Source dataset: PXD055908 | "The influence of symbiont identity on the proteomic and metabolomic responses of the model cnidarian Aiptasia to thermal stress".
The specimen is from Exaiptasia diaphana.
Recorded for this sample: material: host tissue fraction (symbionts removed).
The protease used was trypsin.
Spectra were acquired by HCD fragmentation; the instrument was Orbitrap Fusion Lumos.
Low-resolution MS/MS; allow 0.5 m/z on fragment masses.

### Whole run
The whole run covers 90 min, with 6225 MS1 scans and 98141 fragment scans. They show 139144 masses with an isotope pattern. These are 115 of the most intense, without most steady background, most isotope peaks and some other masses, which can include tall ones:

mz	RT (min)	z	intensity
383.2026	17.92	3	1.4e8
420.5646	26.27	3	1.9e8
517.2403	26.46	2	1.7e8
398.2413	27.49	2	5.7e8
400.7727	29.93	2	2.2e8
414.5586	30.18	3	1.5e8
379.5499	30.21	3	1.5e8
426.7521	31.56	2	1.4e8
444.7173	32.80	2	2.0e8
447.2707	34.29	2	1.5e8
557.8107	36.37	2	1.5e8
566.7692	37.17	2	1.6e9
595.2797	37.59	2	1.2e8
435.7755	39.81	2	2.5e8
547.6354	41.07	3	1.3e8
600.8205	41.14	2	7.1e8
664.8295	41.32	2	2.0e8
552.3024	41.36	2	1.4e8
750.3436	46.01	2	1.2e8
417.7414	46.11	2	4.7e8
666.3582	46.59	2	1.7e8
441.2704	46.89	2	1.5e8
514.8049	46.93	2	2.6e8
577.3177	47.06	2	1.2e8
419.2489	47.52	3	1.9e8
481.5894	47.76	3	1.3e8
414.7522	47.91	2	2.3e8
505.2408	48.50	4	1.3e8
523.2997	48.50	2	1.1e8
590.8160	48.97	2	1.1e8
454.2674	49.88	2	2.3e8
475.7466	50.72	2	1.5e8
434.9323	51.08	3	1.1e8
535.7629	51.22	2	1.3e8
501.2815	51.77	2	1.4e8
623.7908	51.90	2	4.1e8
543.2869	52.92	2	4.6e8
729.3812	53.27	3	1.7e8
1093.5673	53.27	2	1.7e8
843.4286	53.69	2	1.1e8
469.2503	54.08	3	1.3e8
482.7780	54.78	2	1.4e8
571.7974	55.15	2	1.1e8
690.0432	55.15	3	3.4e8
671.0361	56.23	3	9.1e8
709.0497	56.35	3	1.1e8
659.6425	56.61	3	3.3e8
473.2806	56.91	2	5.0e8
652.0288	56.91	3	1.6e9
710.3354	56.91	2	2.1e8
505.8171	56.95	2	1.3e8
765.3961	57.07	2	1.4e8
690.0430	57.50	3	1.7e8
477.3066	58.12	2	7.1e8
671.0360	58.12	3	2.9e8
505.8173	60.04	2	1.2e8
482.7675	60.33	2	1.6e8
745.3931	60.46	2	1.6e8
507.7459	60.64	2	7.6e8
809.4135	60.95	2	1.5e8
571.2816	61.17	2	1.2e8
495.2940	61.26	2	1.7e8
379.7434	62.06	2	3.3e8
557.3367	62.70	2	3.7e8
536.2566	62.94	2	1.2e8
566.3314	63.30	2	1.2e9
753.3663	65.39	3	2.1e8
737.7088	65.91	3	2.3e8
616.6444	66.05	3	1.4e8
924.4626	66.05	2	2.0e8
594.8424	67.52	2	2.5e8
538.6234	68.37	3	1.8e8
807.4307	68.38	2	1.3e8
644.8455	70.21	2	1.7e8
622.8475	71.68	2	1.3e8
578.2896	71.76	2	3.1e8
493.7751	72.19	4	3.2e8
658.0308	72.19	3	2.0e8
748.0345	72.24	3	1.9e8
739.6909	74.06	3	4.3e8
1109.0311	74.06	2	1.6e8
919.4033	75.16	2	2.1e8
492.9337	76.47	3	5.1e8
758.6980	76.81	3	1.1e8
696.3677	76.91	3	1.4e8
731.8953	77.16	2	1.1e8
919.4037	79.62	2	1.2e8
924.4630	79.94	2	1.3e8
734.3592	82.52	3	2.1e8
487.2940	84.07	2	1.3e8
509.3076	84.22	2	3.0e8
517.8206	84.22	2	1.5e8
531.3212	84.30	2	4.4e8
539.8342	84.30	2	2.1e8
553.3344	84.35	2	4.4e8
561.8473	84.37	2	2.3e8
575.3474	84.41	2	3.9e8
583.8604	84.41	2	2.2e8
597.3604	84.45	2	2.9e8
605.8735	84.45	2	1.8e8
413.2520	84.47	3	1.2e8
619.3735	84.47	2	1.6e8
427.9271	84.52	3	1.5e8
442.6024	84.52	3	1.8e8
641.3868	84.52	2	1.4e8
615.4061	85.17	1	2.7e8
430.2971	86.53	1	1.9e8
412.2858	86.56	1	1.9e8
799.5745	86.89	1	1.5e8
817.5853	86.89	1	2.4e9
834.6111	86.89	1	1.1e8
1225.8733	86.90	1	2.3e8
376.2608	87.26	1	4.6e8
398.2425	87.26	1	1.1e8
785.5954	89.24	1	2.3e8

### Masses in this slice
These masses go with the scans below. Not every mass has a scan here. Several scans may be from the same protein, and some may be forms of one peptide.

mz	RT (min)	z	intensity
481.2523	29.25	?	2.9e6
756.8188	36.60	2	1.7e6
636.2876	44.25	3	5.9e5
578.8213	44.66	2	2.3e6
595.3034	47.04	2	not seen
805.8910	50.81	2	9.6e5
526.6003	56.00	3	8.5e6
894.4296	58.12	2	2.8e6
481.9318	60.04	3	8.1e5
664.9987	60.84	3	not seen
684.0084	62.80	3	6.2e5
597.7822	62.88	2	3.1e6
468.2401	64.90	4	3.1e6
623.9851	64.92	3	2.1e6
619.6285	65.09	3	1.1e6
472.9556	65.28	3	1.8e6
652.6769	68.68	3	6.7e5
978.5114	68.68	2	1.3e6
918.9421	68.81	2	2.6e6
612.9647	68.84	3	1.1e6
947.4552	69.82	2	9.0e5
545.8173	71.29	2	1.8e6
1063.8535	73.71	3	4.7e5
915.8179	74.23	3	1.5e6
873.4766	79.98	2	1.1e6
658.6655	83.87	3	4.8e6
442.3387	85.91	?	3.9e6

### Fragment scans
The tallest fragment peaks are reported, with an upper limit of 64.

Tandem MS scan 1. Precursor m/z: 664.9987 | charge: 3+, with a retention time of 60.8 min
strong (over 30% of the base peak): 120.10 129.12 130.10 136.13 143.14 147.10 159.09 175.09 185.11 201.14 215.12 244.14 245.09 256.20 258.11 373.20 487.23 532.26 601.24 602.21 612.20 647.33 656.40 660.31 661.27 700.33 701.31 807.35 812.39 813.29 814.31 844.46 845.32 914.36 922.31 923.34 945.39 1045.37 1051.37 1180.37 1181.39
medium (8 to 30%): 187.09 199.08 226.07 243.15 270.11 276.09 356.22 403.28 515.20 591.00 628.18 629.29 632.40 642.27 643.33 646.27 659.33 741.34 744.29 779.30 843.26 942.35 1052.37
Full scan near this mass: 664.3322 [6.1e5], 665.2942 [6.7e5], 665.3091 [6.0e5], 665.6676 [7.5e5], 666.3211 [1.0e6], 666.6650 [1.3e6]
Peptide call: RVFEQFDEELVNNPTR
Posterior probability: 99%
Other candidates: none close
Protein: Death domain-containing protein (A0A913XRE7)
Ion assignments: Imm-F at 120.10 | y1 at 175.09 | y3 2+ at 187.09 | b2 at 256.20 | y2 at 276.09 | y3-NH3 at 356.22 | y3 at 373.20 | b3 at 403.28 | y4 at 487.23 | b4-NH3 at 515.20 | b4 at 532.26 | b9 2+ at 591.00 | y5 at 601.24 | y5 13C at 602.21 | b5-H2O at 642.27 | b5-NH3 at 643.33 | b10 2+ at 647.33 | b5 at 660.31 | y6 at 700.33 | y6 13C at 701.31 | a6 at 779.30 | b6 at 807.35 | y7 at 813.29 | y7 13C at 814.31 | b7 at 922.31 | y8 at 942.35 | b8 at 1051.37 | b8 13C at 1052.37 | b9 at 1180.37 | b9 13C at 1181.39

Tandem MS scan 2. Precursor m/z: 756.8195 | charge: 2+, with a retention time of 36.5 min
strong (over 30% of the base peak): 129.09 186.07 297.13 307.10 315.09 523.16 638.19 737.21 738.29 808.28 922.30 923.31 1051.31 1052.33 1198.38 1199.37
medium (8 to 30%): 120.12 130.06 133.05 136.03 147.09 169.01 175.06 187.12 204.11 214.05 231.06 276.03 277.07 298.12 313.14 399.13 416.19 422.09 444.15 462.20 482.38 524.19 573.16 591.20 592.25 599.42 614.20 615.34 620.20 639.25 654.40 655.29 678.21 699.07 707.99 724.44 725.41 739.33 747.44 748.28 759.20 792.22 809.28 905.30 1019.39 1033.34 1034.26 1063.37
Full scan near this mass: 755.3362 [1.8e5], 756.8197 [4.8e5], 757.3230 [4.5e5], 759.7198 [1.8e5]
Peptide call: EGQFENAVDTDC(cam)K
Posterior probability: 99%
Other candidates: none close
Protein: HSac2 domain-containing protein (A0A913YT91)
Ion assignments: Imm-F at 120.12 | y1-H2O at 129.09 | y1 at 147.09 | b2-H2O at 169.01 | b3-H2O at 297.13 | y2 at 307.10 | b3 at 315.09 | y3 at 422.09 | b4-H2O at 444.15 | b4 at 462.20 | y4 at 523.16 | y4 13C at 524.19 | b5-H2O at 573.16 | b5 at 591.20 | y5-H2O at 620.20 | y5 at 638.19 | y5 13C at 639.25 | y6 at 737.21 | y6 13C at 738.29 | b7-NH3 at 759.20 | y7 at 808.28 | y7 13C at 809.28 | y8-NH3 at 905.30 | y8 at 922.30 | y8 13C at 923.31 | y9-H2O at 1033.34 | y9-H2O 13C at 1034.26 | y9 at 1051.31 | y9 13C at 1052.33 | a10 at 1063.37 | y10 at 1198.38 | y10 13C at 1199.37

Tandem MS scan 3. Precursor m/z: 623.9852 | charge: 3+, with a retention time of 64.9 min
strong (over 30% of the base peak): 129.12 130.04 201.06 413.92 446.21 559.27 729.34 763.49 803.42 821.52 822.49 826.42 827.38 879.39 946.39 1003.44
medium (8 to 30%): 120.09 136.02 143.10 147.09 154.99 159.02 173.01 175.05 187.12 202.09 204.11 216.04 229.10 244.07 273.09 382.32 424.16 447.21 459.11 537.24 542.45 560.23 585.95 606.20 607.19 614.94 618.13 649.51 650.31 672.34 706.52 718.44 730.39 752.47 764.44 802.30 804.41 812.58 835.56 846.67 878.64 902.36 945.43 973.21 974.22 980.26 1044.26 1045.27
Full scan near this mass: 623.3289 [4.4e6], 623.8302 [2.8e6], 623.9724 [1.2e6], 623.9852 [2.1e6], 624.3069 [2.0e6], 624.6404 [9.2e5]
Peptide call: DIDDILERHPELGYGK
Posterior probability: 99%
Other candidates: none close
Protein: Death domain-containing protein (A0A913XRE7)
Ion assignments: y1-H2O at 129.12 | Imm-Y at 136.02 | y1 at 147.09 | y2-NH3 at 187.12 | a2 at 201.06 | y2 at 204.11 | b2 at 229.10 | y7 2+ at 382.32 | y4 at 424.16 | b4 at 459.11 | y5 at 537.24 | y15 3+ at 585.95 | precursor-H2O 3+ at 618.13 | y11 2+ at 650.31 | y12 2+ at 706.52 | b13 2+ at 752.47 | y7 at 763.49 | y14 2+ at 821.52

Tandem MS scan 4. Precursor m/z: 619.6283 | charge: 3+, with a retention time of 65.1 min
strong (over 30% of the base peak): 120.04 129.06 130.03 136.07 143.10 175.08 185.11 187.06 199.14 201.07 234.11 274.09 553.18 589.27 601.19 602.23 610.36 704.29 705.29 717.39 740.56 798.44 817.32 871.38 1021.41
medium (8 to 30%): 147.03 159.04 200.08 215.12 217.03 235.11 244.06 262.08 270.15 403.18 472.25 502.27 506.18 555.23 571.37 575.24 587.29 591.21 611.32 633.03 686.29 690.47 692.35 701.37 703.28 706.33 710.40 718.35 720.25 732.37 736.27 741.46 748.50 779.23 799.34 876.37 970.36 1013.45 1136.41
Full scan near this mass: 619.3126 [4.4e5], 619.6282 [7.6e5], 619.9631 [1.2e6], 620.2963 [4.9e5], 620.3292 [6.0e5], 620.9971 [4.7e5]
Peptide call: NFDTDKDGFLDSVEVR
Posterior probability: 99%
Other candidates: none close
Protein: Reticulocalbin-3 (A0A913XED1)
Ion assignments: Imm-F at 120.04 | y1 at 175.08 | a2 at 234.11 | b2-H2O at 244.06 | b2 at 262.08 | y2 at 274.09 | y3 at 403.18 | y4 at 502.27 | y5 at 589.27 | y11 2+ at 633.03 | y6-H2O at 686.29 | y12 2+ at 690.47 | b6-H2O at 703.28 | y6 at 704.29 | y6 13C at 705.29 | y13 2+ at 740.56 | y14 2+ at 798.44 | y7 at 817.32 | y9 at 1021.41 | y10 at 1136.41

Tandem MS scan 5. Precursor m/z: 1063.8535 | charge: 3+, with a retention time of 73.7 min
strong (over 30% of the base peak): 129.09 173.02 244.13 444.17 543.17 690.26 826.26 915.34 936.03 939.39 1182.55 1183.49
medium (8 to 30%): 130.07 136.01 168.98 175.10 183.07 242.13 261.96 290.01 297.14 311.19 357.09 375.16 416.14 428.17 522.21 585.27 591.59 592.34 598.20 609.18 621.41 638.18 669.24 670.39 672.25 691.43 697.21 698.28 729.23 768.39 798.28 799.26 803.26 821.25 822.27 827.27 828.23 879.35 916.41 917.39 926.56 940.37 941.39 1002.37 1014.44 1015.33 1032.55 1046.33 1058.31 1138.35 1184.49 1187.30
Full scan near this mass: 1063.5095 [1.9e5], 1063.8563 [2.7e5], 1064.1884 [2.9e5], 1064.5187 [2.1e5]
Peptide call: LKPGGSEPIC(cam)M(ox)LTTSEC(cam)EPAVGC(cam)LVEIPK with an M+1 precursor
Posterior probability: 90%
Other candidates: none close
Protein: Death domain-containing protein (A0A913XRE7)
Ion assignments: y1-H2O at 129.09 | b2 at 242.13 | y2 at 244.13 | a3 at 311.19 | y3 at 357.09 | b6-H2O at 522.21 | y10 2+ at 543.17 | y5 at 585.27 | b7 at 669.24 | b9 at 879.35 | y8 at 915.34 | y8 13C at 916.41 | b17 2+ at 939.39 | y18 2+ at 1002.37 | y9 at 1014.44 | y9 13C at 1015.33 | y11 at 1182.55

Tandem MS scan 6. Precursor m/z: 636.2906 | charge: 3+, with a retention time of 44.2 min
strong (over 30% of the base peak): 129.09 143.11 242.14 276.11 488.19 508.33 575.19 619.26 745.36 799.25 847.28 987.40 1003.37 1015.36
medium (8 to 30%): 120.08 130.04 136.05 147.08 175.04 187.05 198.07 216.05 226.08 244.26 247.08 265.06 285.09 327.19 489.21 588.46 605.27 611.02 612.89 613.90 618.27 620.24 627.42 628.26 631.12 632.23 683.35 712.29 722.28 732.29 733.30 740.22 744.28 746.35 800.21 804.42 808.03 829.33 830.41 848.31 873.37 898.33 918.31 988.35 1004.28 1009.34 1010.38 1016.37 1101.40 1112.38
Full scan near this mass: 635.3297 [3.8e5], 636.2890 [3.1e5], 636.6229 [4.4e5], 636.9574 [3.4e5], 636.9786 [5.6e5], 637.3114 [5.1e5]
Peptide call: EYENFSKGETFSPSER
Posterior probability: 90%
Other candidates: none close
Protein: Death domain-containing protein (A0A913XRE7)
Ion assignments: Imm-F at 120.08 | Imm-Y at 136.05 | y1 at 175.04 | a2 at 265.06 | y4 at 488.19 | y5 at 575.19 | y11 2+ at 612.89 | b5 at 683.35 | y6 at 722.28 | y14 2+ at 808.03 | b7 at 898.33 | y9 at 1009.34 | y9 13C at 1010.38

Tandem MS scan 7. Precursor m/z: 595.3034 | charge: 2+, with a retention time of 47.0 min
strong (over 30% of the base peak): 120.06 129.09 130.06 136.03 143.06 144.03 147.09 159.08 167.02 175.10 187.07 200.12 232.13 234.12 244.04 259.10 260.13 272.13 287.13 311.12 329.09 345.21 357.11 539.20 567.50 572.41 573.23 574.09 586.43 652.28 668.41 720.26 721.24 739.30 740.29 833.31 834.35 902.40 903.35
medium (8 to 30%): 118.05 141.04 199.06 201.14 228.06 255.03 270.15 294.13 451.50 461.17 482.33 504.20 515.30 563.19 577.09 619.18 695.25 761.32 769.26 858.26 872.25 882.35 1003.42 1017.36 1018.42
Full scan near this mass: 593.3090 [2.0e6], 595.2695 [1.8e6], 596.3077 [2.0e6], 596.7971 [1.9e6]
Peptide call: ADGLITDEDIK
Posterior probability: 99%
Other candidates: none close
Protein: Death domain-containing protein (A0A913XRE7)
Ion assignments: y1-H2O at 129.09 | y1 at 147.09 | a2 at 159.08 | b2 at 187.07 | b3 at 244.04 | b4 at 357.11 | y4 at 504.20 | precursor-H2O 2+ at 586.43 | y5 at 619.18 | y6 at 720.26 | y6 13C at 721.24 | y7 at 833.31 | y7 13C at 834.35 | y9 at 1003.42

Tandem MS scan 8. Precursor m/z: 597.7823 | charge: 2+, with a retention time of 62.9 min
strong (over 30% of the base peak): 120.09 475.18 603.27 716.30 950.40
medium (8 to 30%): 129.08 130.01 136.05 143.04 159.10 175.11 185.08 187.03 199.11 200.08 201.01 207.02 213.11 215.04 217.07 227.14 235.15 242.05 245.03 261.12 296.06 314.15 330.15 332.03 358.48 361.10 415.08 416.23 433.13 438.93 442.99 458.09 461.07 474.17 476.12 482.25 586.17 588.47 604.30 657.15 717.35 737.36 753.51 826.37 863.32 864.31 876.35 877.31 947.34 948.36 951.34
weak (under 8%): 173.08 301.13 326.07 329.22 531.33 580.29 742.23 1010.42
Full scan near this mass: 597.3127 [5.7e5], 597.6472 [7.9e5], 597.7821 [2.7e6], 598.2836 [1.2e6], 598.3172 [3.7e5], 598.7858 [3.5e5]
Peptide call: EDSFLQNWR
Posterior probability: 99%
Other candidates: none close
Protein: Death domain-containing protein (A0A913XRE7)
Ion assignments: Imm-F at 120.09 | Imm-W at 159.10 | y1 at 175.11 | a2 at 217.07 | b2 at 245.03 | b3 at 332.03 | y2 at 361.10 | b4-H2O at 461.07 | y3 at 475.18 | y3 13C at 476.12 | y4-NH3 at 586.17 | y4 at 603.27 | y4 13C at 604.30 | y5 at 716.30 | y5 13C at 717.35 | y6 at 863.32 | y6 13C at 864.31 | y7 at 950.40 | y7 13C at 951.34

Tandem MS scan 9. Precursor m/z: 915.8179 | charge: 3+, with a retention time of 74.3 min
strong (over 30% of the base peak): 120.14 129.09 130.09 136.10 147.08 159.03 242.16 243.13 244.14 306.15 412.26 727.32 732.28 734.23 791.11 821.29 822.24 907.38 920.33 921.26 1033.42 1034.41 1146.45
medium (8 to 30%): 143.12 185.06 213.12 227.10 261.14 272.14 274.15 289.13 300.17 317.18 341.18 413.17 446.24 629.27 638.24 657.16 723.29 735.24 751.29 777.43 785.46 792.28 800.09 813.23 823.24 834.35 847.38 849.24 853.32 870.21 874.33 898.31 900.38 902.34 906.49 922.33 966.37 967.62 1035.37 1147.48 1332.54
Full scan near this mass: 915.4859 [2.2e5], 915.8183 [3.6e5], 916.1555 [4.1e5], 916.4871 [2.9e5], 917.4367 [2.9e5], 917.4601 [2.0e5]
Peptide call: KLVAPEIGSSQNSTWLLVSC(cam)QEGLK with an M+1 precursor
Posterior probability: 99%
Other candidates: none close
Protein: Death domain-containing protein (A0A913XRE7)
Ion assignments: y1-H2O at 129.09 | y1 at 147.08 | Imm-W at 159.03 | b2 at 242.16 | y3-NH3 at 300.17 | y3 at 317.18 | b3 at 341.18 | b4 at 412.26 | y4 at 446.24 | b6 at 638.24 | y6 at 734.23 | y6 13C at 735.24 | b7 at 751.29 | b15 2+ at 800.09 | y7 at 821.29 | y7 13C at 822.24 | b16-H2O 2+ at 847.38 | y8-H2O at 902.34 | y8 at 920.33 | y8 13C at 921.26 | y9 at 1033.42 | y9 13C at 1034.41 | y10 at 1146.45 | y10 13C at 1147.48 | y11 at 1332.54

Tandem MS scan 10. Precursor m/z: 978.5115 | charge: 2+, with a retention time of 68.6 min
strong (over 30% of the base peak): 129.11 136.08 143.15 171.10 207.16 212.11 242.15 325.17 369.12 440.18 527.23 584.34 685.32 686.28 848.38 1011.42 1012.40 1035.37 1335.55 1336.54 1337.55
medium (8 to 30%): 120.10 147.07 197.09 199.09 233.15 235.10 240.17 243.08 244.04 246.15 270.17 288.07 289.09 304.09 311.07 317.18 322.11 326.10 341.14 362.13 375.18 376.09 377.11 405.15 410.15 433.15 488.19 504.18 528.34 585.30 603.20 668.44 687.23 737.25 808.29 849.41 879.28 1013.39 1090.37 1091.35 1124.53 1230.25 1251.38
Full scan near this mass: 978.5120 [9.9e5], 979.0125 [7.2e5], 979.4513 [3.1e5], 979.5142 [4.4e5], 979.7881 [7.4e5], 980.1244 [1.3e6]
Peptide call: AVAYSEPNIYYTGPIAVK
Posterior probability: 99%
Other candidates: none close
Protein: Sialate O-acetylesterase domain-containing protein (A0A913XLU5)
Ion assignments: Imm-Y at 136.08 | a2 at 143.15 | y1 at 147.07 | b2 at 171.10 | b3 at 242.15 | y2 at 246.15 | y3 at 317.18 | a4 at 377.11 | b4 at 405.15 | y5 at 527.23 | y5 13C at 528.34 | y6 at 584.34 | y6 13C at 585.30 | b6-H2O at 603.20 | y12 2+ at 668.44 | y7 at 685.32 | y7 13C at 686.28 | y8 at 848.38 | y8 13C at 849.41 | y9 at 1011.42 | y9 13C at 1012.40 | b10-H2O at 1090.37 | y10 at 1124.53 | y12 at 1335.55 | y12 13C at 1336.54

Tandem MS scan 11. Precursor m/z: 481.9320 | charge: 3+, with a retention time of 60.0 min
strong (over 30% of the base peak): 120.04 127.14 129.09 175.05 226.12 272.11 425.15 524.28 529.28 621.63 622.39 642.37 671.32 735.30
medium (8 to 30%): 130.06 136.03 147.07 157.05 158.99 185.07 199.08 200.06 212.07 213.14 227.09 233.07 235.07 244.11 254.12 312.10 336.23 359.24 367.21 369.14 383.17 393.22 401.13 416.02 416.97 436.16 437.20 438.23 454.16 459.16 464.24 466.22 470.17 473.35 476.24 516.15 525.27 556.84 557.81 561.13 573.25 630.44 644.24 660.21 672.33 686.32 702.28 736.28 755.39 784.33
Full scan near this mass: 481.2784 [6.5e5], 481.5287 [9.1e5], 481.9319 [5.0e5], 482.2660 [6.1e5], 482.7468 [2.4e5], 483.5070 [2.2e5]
Peptide call: SPTAGM(ox)VLFVLHR
Posterior probability: 99%
Other candidates: none close
Protein: Death domain-containing protein (A0A913XRE7)
Ion assignments: Imm-F at 120.04 | a2 or y1-H2O at 157.05 | y1 at 175.05 | b2 at 185.07 | b6-H2O 2+ at 272.11 | y2 at 312.10 | y6 2+ at 393.22 | y3 at 425.15 | y4 at 524.28 | y4 13C at 525.27 | b6 at 561.13 | y11 2+ at 630.44 | b7 at 660.21 | y5 at 671.32 | y5 13C at 672.33 | y6 at 784.33

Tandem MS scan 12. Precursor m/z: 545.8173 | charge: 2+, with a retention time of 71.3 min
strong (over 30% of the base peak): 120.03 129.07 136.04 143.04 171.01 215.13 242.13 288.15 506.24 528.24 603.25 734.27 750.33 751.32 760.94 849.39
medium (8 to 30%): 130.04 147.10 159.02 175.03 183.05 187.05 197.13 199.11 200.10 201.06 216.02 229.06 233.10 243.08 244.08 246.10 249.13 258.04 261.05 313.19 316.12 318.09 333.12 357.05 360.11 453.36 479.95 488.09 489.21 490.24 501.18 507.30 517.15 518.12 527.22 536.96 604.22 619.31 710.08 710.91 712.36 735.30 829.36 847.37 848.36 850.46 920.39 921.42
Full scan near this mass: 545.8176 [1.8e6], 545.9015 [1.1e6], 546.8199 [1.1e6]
Peptide call: GLAVFISDIR
Posterior probability: 99%
Other candidates: none close
Protein: AP-2 complex subunit alpha (A0A913XM34)
Ion assignments: Imm-F at 120.03 | a2 at 143.04 | b2 at 171.01 | y1 at 175.03 | b3 at 242.13 | y2 at 288.15 | a4 at 313.19 | y4 at 490.24 | precursor-H2O 2+ at 536.96 | y5 at 603.25 | y5 13C at 604.22 | y6 at 750.33 | y6 13C at 751.32 | y7 at 849.39 | y7 13C at 850.46 | y8 at 920.39 | y8 13C at 921.42

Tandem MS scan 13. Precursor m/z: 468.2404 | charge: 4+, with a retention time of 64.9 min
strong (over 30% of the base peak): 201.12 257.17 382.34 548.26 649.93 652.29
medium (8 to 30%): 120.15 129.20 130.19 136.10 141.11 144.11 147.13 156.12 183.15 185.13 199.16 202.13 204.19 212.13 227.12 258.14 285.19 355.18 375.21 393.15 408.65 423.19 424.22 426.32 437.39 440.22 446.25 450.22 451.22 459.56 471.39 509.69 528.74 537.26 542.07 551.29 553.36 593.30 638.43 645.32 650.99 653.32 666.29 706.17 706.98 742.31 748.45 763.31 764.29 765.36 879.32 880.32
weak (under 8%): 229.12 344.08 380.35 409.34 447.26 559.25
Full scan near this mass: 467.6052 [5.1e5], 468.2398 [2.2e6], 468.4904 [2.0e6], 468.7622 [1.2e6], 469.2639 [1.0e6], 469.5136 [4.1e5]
The same neutral mass as scan 3, at another charge and at about the same time. Shared peaks include scan 3's b2, y1, y2, y4, y5, y7, y7 2+ and y11 2+.
Peptide call: DIDDILERHPELGYGK
Posterior probability: 99%
Other candidates: none close
Protein: Death domain-containing protein (A0A913XRE7)
Ion assignments: Imm-Y at 136.10 | y1 at 147.13 | a2 at 201.12 | y2 at 204.19 | b2 at 229.12 | b3 at 344.08 | y7 2+ at 382.34 | y4 at 424.22 | y9 2+ at 528.74 | y5 at 537.26 | y14 3+ at 548.26 | y10 2+ at 593.30 | y11 2+ at 649.93 | y6 at 666.29 | y7 at 763.31

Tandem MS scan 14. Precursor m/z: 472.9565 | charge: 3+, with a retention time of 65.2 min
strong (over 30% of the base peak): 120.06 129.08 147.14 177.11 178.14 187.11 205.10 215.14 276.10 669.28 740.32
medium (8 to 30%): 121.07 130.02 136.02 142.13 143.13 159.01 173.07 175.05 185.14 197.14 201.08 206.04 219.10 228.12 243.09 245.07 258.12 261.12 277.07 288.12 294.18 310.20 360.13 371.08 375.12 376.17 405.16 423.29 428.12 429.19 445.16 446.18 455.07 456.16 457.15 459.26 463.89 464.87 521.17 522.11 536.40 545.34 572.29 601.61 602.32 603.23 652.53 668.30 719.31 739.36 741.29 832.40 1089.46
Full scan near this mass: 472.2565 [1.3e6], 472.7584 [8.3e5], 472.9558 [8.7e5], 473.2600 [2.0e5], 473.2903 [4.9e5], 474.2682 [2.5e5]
Peptide call: LTIEQLM(ox)IALKK
Posterior probability: 99%
Other candidates: none close
Protein: Death domain-containing protein (A0A913XRE7)
Ion assignments: y1-H2O at 129.08 | y1 at 147.14 | a2 at 187.11 | b2-H2O at 197.14 | b2 at 215.14 | b3-H2O at 310.20 | y6 2+ at 360.13 | b7 2+ at 423.29 | y4 at 459.26 | y9 2+ at 545.34 | y5 or b10 2+ at 572.29 | y10 2+ at 602.32 | y11 2+ at 652.53 | y6 at 719.31 | y7 at 832.40 | y9 at 1089.46

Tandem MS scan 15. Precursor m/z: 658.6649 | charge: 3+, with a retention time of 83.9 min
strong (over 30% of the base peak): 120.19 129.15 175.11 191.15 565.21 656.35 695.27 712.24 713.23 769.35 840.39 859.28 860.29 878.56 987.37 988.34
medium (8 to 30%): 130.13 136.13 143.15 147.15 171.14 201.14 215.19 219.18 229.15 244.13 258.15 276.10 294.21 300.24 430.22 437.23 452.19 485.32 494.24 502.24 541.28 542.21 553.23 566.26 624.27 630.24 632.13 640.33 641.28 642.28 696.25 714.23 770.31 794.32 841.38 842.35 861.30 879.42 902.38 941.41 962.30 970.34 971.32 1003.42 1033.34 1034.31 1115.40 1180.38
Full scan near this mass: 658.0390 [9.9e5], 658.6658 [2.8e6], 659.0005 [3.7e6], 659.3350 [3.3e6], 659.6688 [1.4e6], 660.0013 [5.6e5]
Peptide call: AFDSIQHYAFVAATSAFK
Posterior probability: 99%
Other candidates: none close
Protein: Death domain-containing protein (A0A913XRE7)
Ion assignments: Imm-F at 120.19 | y1-H2O at 129.15 | Imm-Y at 136.13 | y1 at 147.15 | a2 at 191.15 | b2-H2O at 201.14 | b2 at 219.18 | y2-H2O at 276.10 | y2 at 294.21 | y4 at 452.19 | y5 at 553.23 | y6 at 624.27 | b11 2+ at 640.33 | y7 at 695.27 | y7 13C at 696.25 | y8 at 794.32 | y16 2+ at 878.56 | y9 at 941.41 | b8 at 962.30 | b9 at 1033.34 | b10 at 1180.38

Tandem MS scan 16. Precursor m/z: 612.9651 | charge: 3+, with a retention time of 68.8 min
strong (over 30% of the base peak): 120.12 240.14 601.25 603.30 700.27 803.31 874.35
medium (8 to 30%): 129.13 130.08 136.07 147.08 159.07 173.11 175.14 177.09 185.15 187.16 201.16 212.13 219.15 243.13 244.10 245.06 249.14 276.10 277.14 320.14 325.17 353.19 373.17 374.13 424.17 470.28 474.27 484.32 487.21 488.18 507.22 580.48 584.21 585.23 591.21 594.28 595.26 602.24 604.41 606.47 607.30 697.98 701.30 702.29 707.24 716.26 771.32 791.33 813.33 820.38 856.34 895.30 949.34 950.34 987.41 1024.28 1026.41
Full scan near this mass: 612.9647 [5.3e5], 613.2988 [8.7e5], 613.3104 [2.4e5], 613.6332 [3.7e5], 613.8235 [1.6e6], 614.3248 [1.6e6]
Relative to scan 1, this peptide measures about 156.10 Da lighter. Shared peaks include that scan's y1, y2, y3, y3 2+, y4, y5, y6 and y7. Moved by the same mass: that scan's b8 to 895.30 (b7 here), b9 to 1024.28 (b8 here).
Peptide call: VFEQFDEELVNNPTR
Posterior probability: 99%
Other candidates: none close
Protein: Death domain-containing protein (A0A913XRE7)
Ion assignments: Imm-F at 120.12 | y1 at 175.14 | y3 2+ at 187.16 | a2 at 219.15 | y2 at 276.10 | y3 at 373.17 | y4 at 487.21 | y5-NH3 at 584.21 | y10 2+ at 594.28 | y5 at 601.25 | y5 13C at 602.24 | y6 at 700.27 | y6 13C at 701.30 | y7 at 813.33 | b7 at 895.30 | b8 at 1024.28

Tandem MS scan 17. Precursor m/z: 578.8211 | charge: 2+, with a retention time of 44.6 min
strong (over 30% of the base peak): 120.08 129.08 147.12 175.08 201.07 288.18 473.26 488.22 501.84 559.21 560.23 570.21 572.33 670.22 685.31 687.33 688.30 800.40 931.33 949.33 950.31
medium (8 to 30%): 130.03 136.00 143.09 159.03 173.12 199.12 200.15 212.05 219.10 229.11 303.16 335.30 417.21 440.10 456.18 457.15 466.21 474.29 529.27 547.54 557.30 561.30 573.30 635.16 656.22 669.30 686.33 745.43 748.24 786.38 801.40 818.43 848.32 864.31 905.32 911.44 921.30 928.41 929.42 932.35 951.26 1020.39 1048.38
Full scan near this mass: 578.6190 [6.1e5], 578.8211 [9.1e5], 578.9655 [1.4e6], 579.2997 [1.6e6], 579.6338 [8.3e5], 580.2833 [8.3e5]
Peptide call: NNQDLVGIGVK
Posterior probability: 99%
Other candidates: none close
Protein: Death domain-containing protein (A0A913XRE7)
Ion assignments: y1-H2O at 129.08 | y1 at 147.12 | a2 at 201.07 | b2-NH3 at 212.05 | b2 or y2-NH3 at 229.11 | y3 at 303.16 | y5 at 473.26 | y5 13C at 474.29 | y6 at 572.33 | y7 at 685.31 | y7 13C at 686.33 | y8 at 800.40 | y8 13C at 801.40 | b9 at 911.44 | y9 at 928.41

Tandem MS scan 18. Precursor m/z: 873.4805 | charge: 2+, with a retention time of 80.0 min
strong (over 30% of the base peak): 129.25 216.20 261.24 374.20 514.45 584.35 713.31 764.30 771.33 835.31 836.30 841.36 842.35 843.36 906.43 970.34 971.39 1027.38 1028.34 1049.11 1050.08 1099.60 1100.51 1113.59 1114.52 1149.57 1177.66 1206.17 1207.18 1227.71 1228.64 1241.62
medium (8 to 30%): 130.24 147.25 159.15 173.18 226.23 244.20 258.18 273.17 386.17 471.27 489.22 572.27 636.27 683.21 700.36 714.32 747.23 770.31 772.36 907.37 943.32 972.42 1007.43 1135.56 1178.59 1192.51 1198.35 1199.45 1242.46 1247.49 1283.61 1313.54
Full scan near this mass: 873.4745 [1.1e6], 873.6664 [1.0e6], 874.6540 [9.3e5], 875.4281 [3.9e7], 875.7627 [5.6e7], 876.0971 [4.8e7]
Peptide call: NTGILFENDLVQVGVK
Posterior probability: 60%
Other candidates: TAAESNLKNVTLELGGK with an M+1 precursor (prob. 10%)
The fragments do not clearly separate these candidates.
Protein: AP-2 complex subunit alpha (A0A913XM34), if the peptide is right
Ion assignments, assuming the first: y1 at 147.25 | b2 at 216.20 | b3 at 273.17 | b4 at 386.17 | a5 at 471.27 | a7 at 747.23 | y9 at 971.39 | y9 13C at 972.42 | y10 at 1100.51 | y11 at 1247.49

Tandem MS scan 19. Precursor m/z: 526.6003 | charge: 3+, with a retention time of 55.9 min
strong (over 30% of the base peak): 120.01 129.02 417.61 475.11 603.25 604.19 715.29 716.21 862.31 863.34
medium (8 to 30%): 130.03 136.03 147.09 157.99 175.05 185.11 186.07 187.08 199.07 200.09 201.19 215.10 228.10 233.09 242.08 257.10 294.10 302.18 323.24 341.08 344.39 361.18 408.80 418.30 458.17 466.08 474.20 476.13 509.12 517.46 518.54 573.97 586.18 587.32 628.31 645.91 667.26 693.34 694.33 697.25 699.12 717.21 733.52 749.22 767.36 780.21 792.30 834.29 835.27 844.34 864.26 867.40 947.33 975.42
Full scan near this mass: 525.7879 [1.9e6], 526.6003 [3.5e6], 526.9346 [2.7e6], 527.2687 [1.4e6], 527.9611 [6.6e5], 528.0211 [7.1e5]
Against scan 8, this peptide measures about 383.23 Da heavier. Shared peaks include that scan's y1, y2, y3, y4 and y5. Moved by the same mass: that scan's b2 to 628.31 (b5 here), b3 to 715.29 (b6 here).
Peptide call: LNREDSFLQNWR
Posterior probability: 99%
Other candidates: none close
Protein: Death domain-containing protein (A0A913XRE7)
Ion assignments: Imm-F at 120.01 | y1-NH3 at 157.99 | y1 at 175.05 | b2 at 228.10 | b4 2+ at 257.10 | y4 2+ at 302.18 | y2 at 361.18 | y3-NH3 at 458.17 | y3 at 475.11 | y3 13C at 476.13 | y4-NH3 at 586.18 | y4 at 603.25 | y4 13C at 604.19 | b5 at 628.31 | b6-H2O at 697.25 | b6 at 715.29 | y5 at 716.21 | y5 13C at 717.21 | b7-H2O at 844.34 | b7 at 862.31 | b8 at 975.42

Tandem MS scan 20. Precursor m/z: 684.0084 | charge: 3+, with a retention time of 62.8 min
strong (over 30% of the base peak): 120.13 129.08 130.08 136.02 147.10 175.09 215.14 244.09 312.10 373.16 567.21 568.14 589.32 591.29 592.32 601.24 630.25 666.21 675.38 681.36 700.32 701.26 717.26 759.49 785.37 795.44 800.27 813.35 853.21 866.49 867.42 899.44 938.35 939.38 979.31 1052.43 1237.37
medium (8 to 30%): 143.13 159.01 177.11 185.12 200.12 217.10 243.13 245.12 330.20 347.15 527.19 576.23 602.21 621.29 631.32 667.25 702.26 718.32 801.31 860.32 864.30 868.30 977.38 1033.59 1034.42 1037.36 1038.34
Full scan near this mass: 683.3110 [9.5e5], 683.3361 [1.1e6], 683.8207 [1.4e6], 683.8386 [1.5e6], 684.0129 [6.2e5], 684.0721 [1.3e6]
Peptide call: RVFE(cam)QFDEELVNNPTR
Posterior probability: 40%
Other candidates: (cam)-RVFEQFDEELVNNPTR (prob. 30%)
These differ only in where the modification sits.
Protein: Death domain-containing protein (A0A913XRE7), if the peptide is right
Ion assignments, assuming the first: Imm-F at 120.13 | a1 at 129.08 | y1 at 175.09 | y4 2+ at 244.09 | y3 at 373.16 | y9-H2O 2+ at 527.19 | b4 at 589.32 | y5 at 601.24 | y5 13C at 602.21 | y6 at 700.32 | b5 at 717.26 | b5 13C at 718.32 | y7 at 813.35 | b6 at 864.30 | b15 2+ at 938.35 | b7 at 979.31

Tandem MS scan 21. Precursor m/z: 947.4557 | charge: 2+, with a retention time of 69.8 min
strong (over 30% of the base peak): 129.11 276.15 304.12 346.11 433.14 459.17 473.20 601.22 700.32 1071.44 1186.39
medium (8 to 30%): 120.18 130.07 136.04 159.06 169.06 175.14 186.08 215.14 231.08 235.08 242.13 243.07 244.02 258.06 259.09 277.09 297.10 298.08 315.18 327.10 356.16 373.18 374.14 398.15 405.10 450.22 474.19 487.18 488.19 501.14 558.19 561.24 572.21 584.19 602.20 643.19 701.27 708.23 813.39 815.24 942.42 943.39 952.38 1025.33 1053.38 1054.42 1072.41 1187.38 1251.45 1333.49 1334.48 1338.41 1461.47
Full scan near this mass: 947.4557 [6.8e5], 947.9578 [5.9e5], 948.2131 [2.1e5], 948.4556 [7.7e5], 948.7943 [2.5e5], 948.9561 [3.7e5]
Relative to scan 16, the neutral mass is about 57.02 Da heavier. Recurring here: scan 16's y1, y3, y4, y5, y6 and y7. Shifted by that mass: that scan's b7 to 952.38.
Peptide call: (cam)-VFEQFDEELVNNPTR
Posterior probability: 75%
Other candidates: none close
Protein: Death domain-containing protein (A0A913XRE7), if the peptide is right
Ion assignments: a1 at 129.11 | y1 at 175.14 | y2-H2O at 258.06 | y2 or a2 at 276.15 | b2 at 304.12 | y3-NH3 at 356.16 | y3 at 373.18 | a3 at 405.10 | b3 at 433.14 | y4 at 487.18 | b4 at 561.24 | y5-NH3 at 584.19 | y5 at 601.22 | y5 13C at 602.20 | y6 at 700.32 | y6 13C at 701.27 | b5 at 708.23 | y7 at 813.39 | y8 at 942.42 | y8 13C at 943.39 | b7 at 952.38 | a8 or y9-H2O at 1053.38 | y9 at 1071.44 | y9 13C at 1072.41 | y10 at 1186.39 | y10 13C at 1187.38 | y11 at 1333.49 | y11 13C at 1334.48

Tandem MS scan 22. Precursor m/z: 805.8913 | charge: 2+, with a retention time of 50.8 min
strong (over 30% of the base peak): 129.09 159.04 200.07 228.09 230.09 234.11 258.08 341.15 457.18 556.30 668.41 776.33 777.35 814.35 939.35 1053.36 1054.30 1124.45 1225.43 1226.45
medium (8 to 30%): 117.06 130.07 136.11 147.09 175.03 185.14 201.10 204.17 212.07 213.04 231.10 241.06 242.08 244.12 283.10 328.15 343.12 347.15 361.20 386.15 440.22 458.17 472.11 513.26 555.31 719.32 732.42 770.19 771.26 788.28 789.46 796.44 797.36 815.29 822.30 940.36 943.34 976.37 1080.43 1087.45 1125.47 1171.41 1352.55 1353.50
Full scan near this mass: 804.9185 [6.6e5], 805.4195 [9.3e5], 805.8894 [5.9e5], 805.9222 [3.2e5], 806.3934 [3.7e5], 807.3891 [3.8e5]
Peptide call: WAQTANYGYVPNAR
Posterior probability: 99%
Other candidates: none close
Protein: Sialate O-acetylesterase domain-containing protein (A0A913XLU5)
Ion assignments: Imm-Y at 136.11 | y1 at 175.03 | y2-H2O at 228.09 | a2 at 230.09 | b2-NH3 at 241.06 | b2 at 258.08 | y3-NH3 at 343.12 | b3 at 386.15 | y4-NH3 at 440.22 | y4 at 457.18 | y4 13C at 458.17 | y5 at 556.30 | y6 at 719.32 | y7 at 776.33 | y7 13C at 777.35 | y8 at 939.35 | y8 13C at 940.36 | y9 at 1053.36 | y9 13C at 1054.30 | y10 at 1124.45 | y10 13C at 1125.47 | y11 at 1225.43 | y11 13C at 1226.45 | y12 at 1353.50

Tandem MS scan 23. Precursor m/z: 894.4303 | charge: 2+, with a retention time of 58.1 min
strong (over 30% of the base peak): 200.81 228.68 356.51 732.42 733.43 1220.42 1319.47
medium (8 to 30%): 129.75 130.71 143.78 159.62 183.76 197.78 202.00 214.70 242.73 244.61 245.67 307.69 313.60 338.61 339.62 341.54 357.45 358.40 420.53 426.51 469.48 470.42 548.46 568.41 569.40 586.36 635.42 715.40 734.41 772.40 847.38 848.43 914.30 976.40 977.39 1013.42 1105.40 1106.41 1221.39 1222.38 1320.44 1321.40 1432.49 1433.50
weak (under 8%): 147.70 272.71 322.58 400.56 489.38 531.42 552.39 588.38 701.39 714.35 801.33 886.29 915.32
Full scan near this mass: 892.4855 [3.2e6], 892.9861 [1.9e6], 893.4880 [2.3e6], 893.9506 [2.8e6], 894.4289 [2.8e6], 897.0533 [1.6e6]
Peptide call: NLQIVDEEDPSQIC(cam)K
Posterior probability: 99%
Other candidates: none close
Protein: Death domain-containing protein (A0A913XRE7)
Ion assignments: b3 at 356.51 | b3 13C at 357.45 | b4 at 469.48 | b4 13C at 470.42 | y4-NH3 at 531.42 | y4 at 548.46 | b5 at 568.41 | y5 at 635.42 | y6-H2O at 714.35 | y6-NH3 at 715.40 | y6 at 732.42 | y6 13C at 733.43 | y7 at 847.38 | y7 13C at 848.43 | y8 at 976.40 | y8 13C at 977.39 | y9 at 1105.40 | y9 13C at 1106.41 | y10 at 1220.42 | y10 13C at 1221.39 | y11 at 1319.47 | y11 13C at 1320.44 | y12 at 1432.49 | y12 13C at 1433.50

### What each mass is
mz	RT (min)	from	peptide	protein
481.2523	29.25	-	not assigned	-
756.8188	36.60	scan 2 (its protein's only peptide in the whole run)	EGQFENAVDTDC(cam)K	HSac2 domain-containing protein (A0A913YT91) (rests on one peptide)
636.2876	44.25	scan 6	EYENFSKGETFSPSER	Death domain-containing protein (A0A913XRE7)
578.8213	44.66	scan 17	NNQDLVGIGVK	Death domain-containing protein (A0A913XRE7)
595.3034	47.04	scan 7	ADGLITDEDIK	Death domain-containing protein (A0A913XRE7)
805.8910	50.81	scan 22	WAQTANYGYVPNAR	Sialate O-acetylesterase domain-containing protein (A0A913XLU5)
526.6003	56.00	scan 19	LNREDSFLQNWR	Death domain-containing protein (A0A913XRE7)
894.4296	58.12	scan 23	NLQIVDEEDPSQIC(cam)K	Death domain-containing protein (A0A913XRE7)
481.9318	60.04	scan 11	SPTAGM(ox)VLFVLHR	Death domain-containing protein (A0A913XRE7)
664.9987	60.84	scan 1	RVFEQFDEELVNNPTR	Death domain-containing protein (A0A913XRE7)
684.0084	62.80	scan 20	RVFE(cam)QFDEELVNNPTR (only a guess)	Death domain-containing protein (A0A913XRE7), if the peptide is right
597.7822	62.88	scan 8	EDSFLQNWR	Death domain-containing protein (A0A913XRE7)
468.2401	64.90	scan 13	DIDDILERHPELGYGK	Death domain-containing protein (A0A913XRE7)
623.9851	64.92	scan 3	DIDDILERHPELGYGK	Death domain-containing protein (A0A913XRE7)
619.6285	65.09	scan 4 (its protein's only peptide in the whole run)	NFDTDKDGFLDSVEVR	Reticulocalbin-3 (A0A913XED1) (rests on one peptide)
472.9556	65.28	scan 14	LTIEQLM(ox)IALKK	Death domain-containing protein (A0A913XRE7)
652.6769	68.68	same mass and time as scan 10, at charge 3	AVAYSEPNIYYTGPIAVK	Sialate O-acetylesterase domain-containing protein (A0A913XLU5)
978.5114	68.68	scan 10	AVAYSEPNIYYTGPIAVK	Sialate O-acetylesterase domain-containing protein (A0A913XLU5)
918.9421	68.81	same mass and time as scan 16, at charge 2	VFEQFDEELVNNPTR	Death domain-containing protein (A0A913XRE7)
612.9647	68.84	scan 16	VFEQFDEELVNNPTR	Death domain-containing protein (A0A913XRE7)
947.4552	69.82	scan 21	(cam)-VFEQFDEELVNNPTR (uncertain)	Death domain-containing protein (A0A913XRE7), if the peptide is right
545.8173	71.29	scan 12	GLAVFISDIR	AP-2 complex subunit alpha (A0A913XM34)
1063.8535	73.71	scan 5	LKPGGSEPIC(cam)M(ox)LTTSEC(cam)EPAVGC(cam)LVEIPK with an M+1 precursor	Death domain-containing protein (A0A913XRE7)
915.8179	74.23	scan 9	KLVAPEIGSSQNSTWLLVSC(cam)QEGLK with an M+1 precursor	Death domain-containing protein (A0A913XRE7)
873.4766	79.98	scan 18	NTGILFENDLVQVGVK (uncertain)	AP-2 complex subunit alpha (A0A913XM34), if the peptide is right
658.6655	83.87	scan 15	AFDSIQHYAFVAATSAFK	Death domain-containing protein (A0A913XRE7)
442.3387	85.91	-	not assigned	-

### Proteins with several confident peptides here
- Scans 1, 3, 5, 6, 7, 8, 9, 11, 13, 14, 15, 16, 17, 19 and 23: 14 peptides of Death domain-containing protein (A0A913XRE7). These scans cover residues 13-41, 54-71, 101-125, 135-160, 341-356, 368-379, 440-455, 515-526, 534-544, 554-566 and 602-617 of its 621 residues. Scans 20 and 21 may belong here too.
- Scans 10 and 22: 2 peptides of Sialate O-acetylesterase domain-containing protein (A0A913XLU5). These scans cover residues 357-370 and 410-427 of its 537 residues.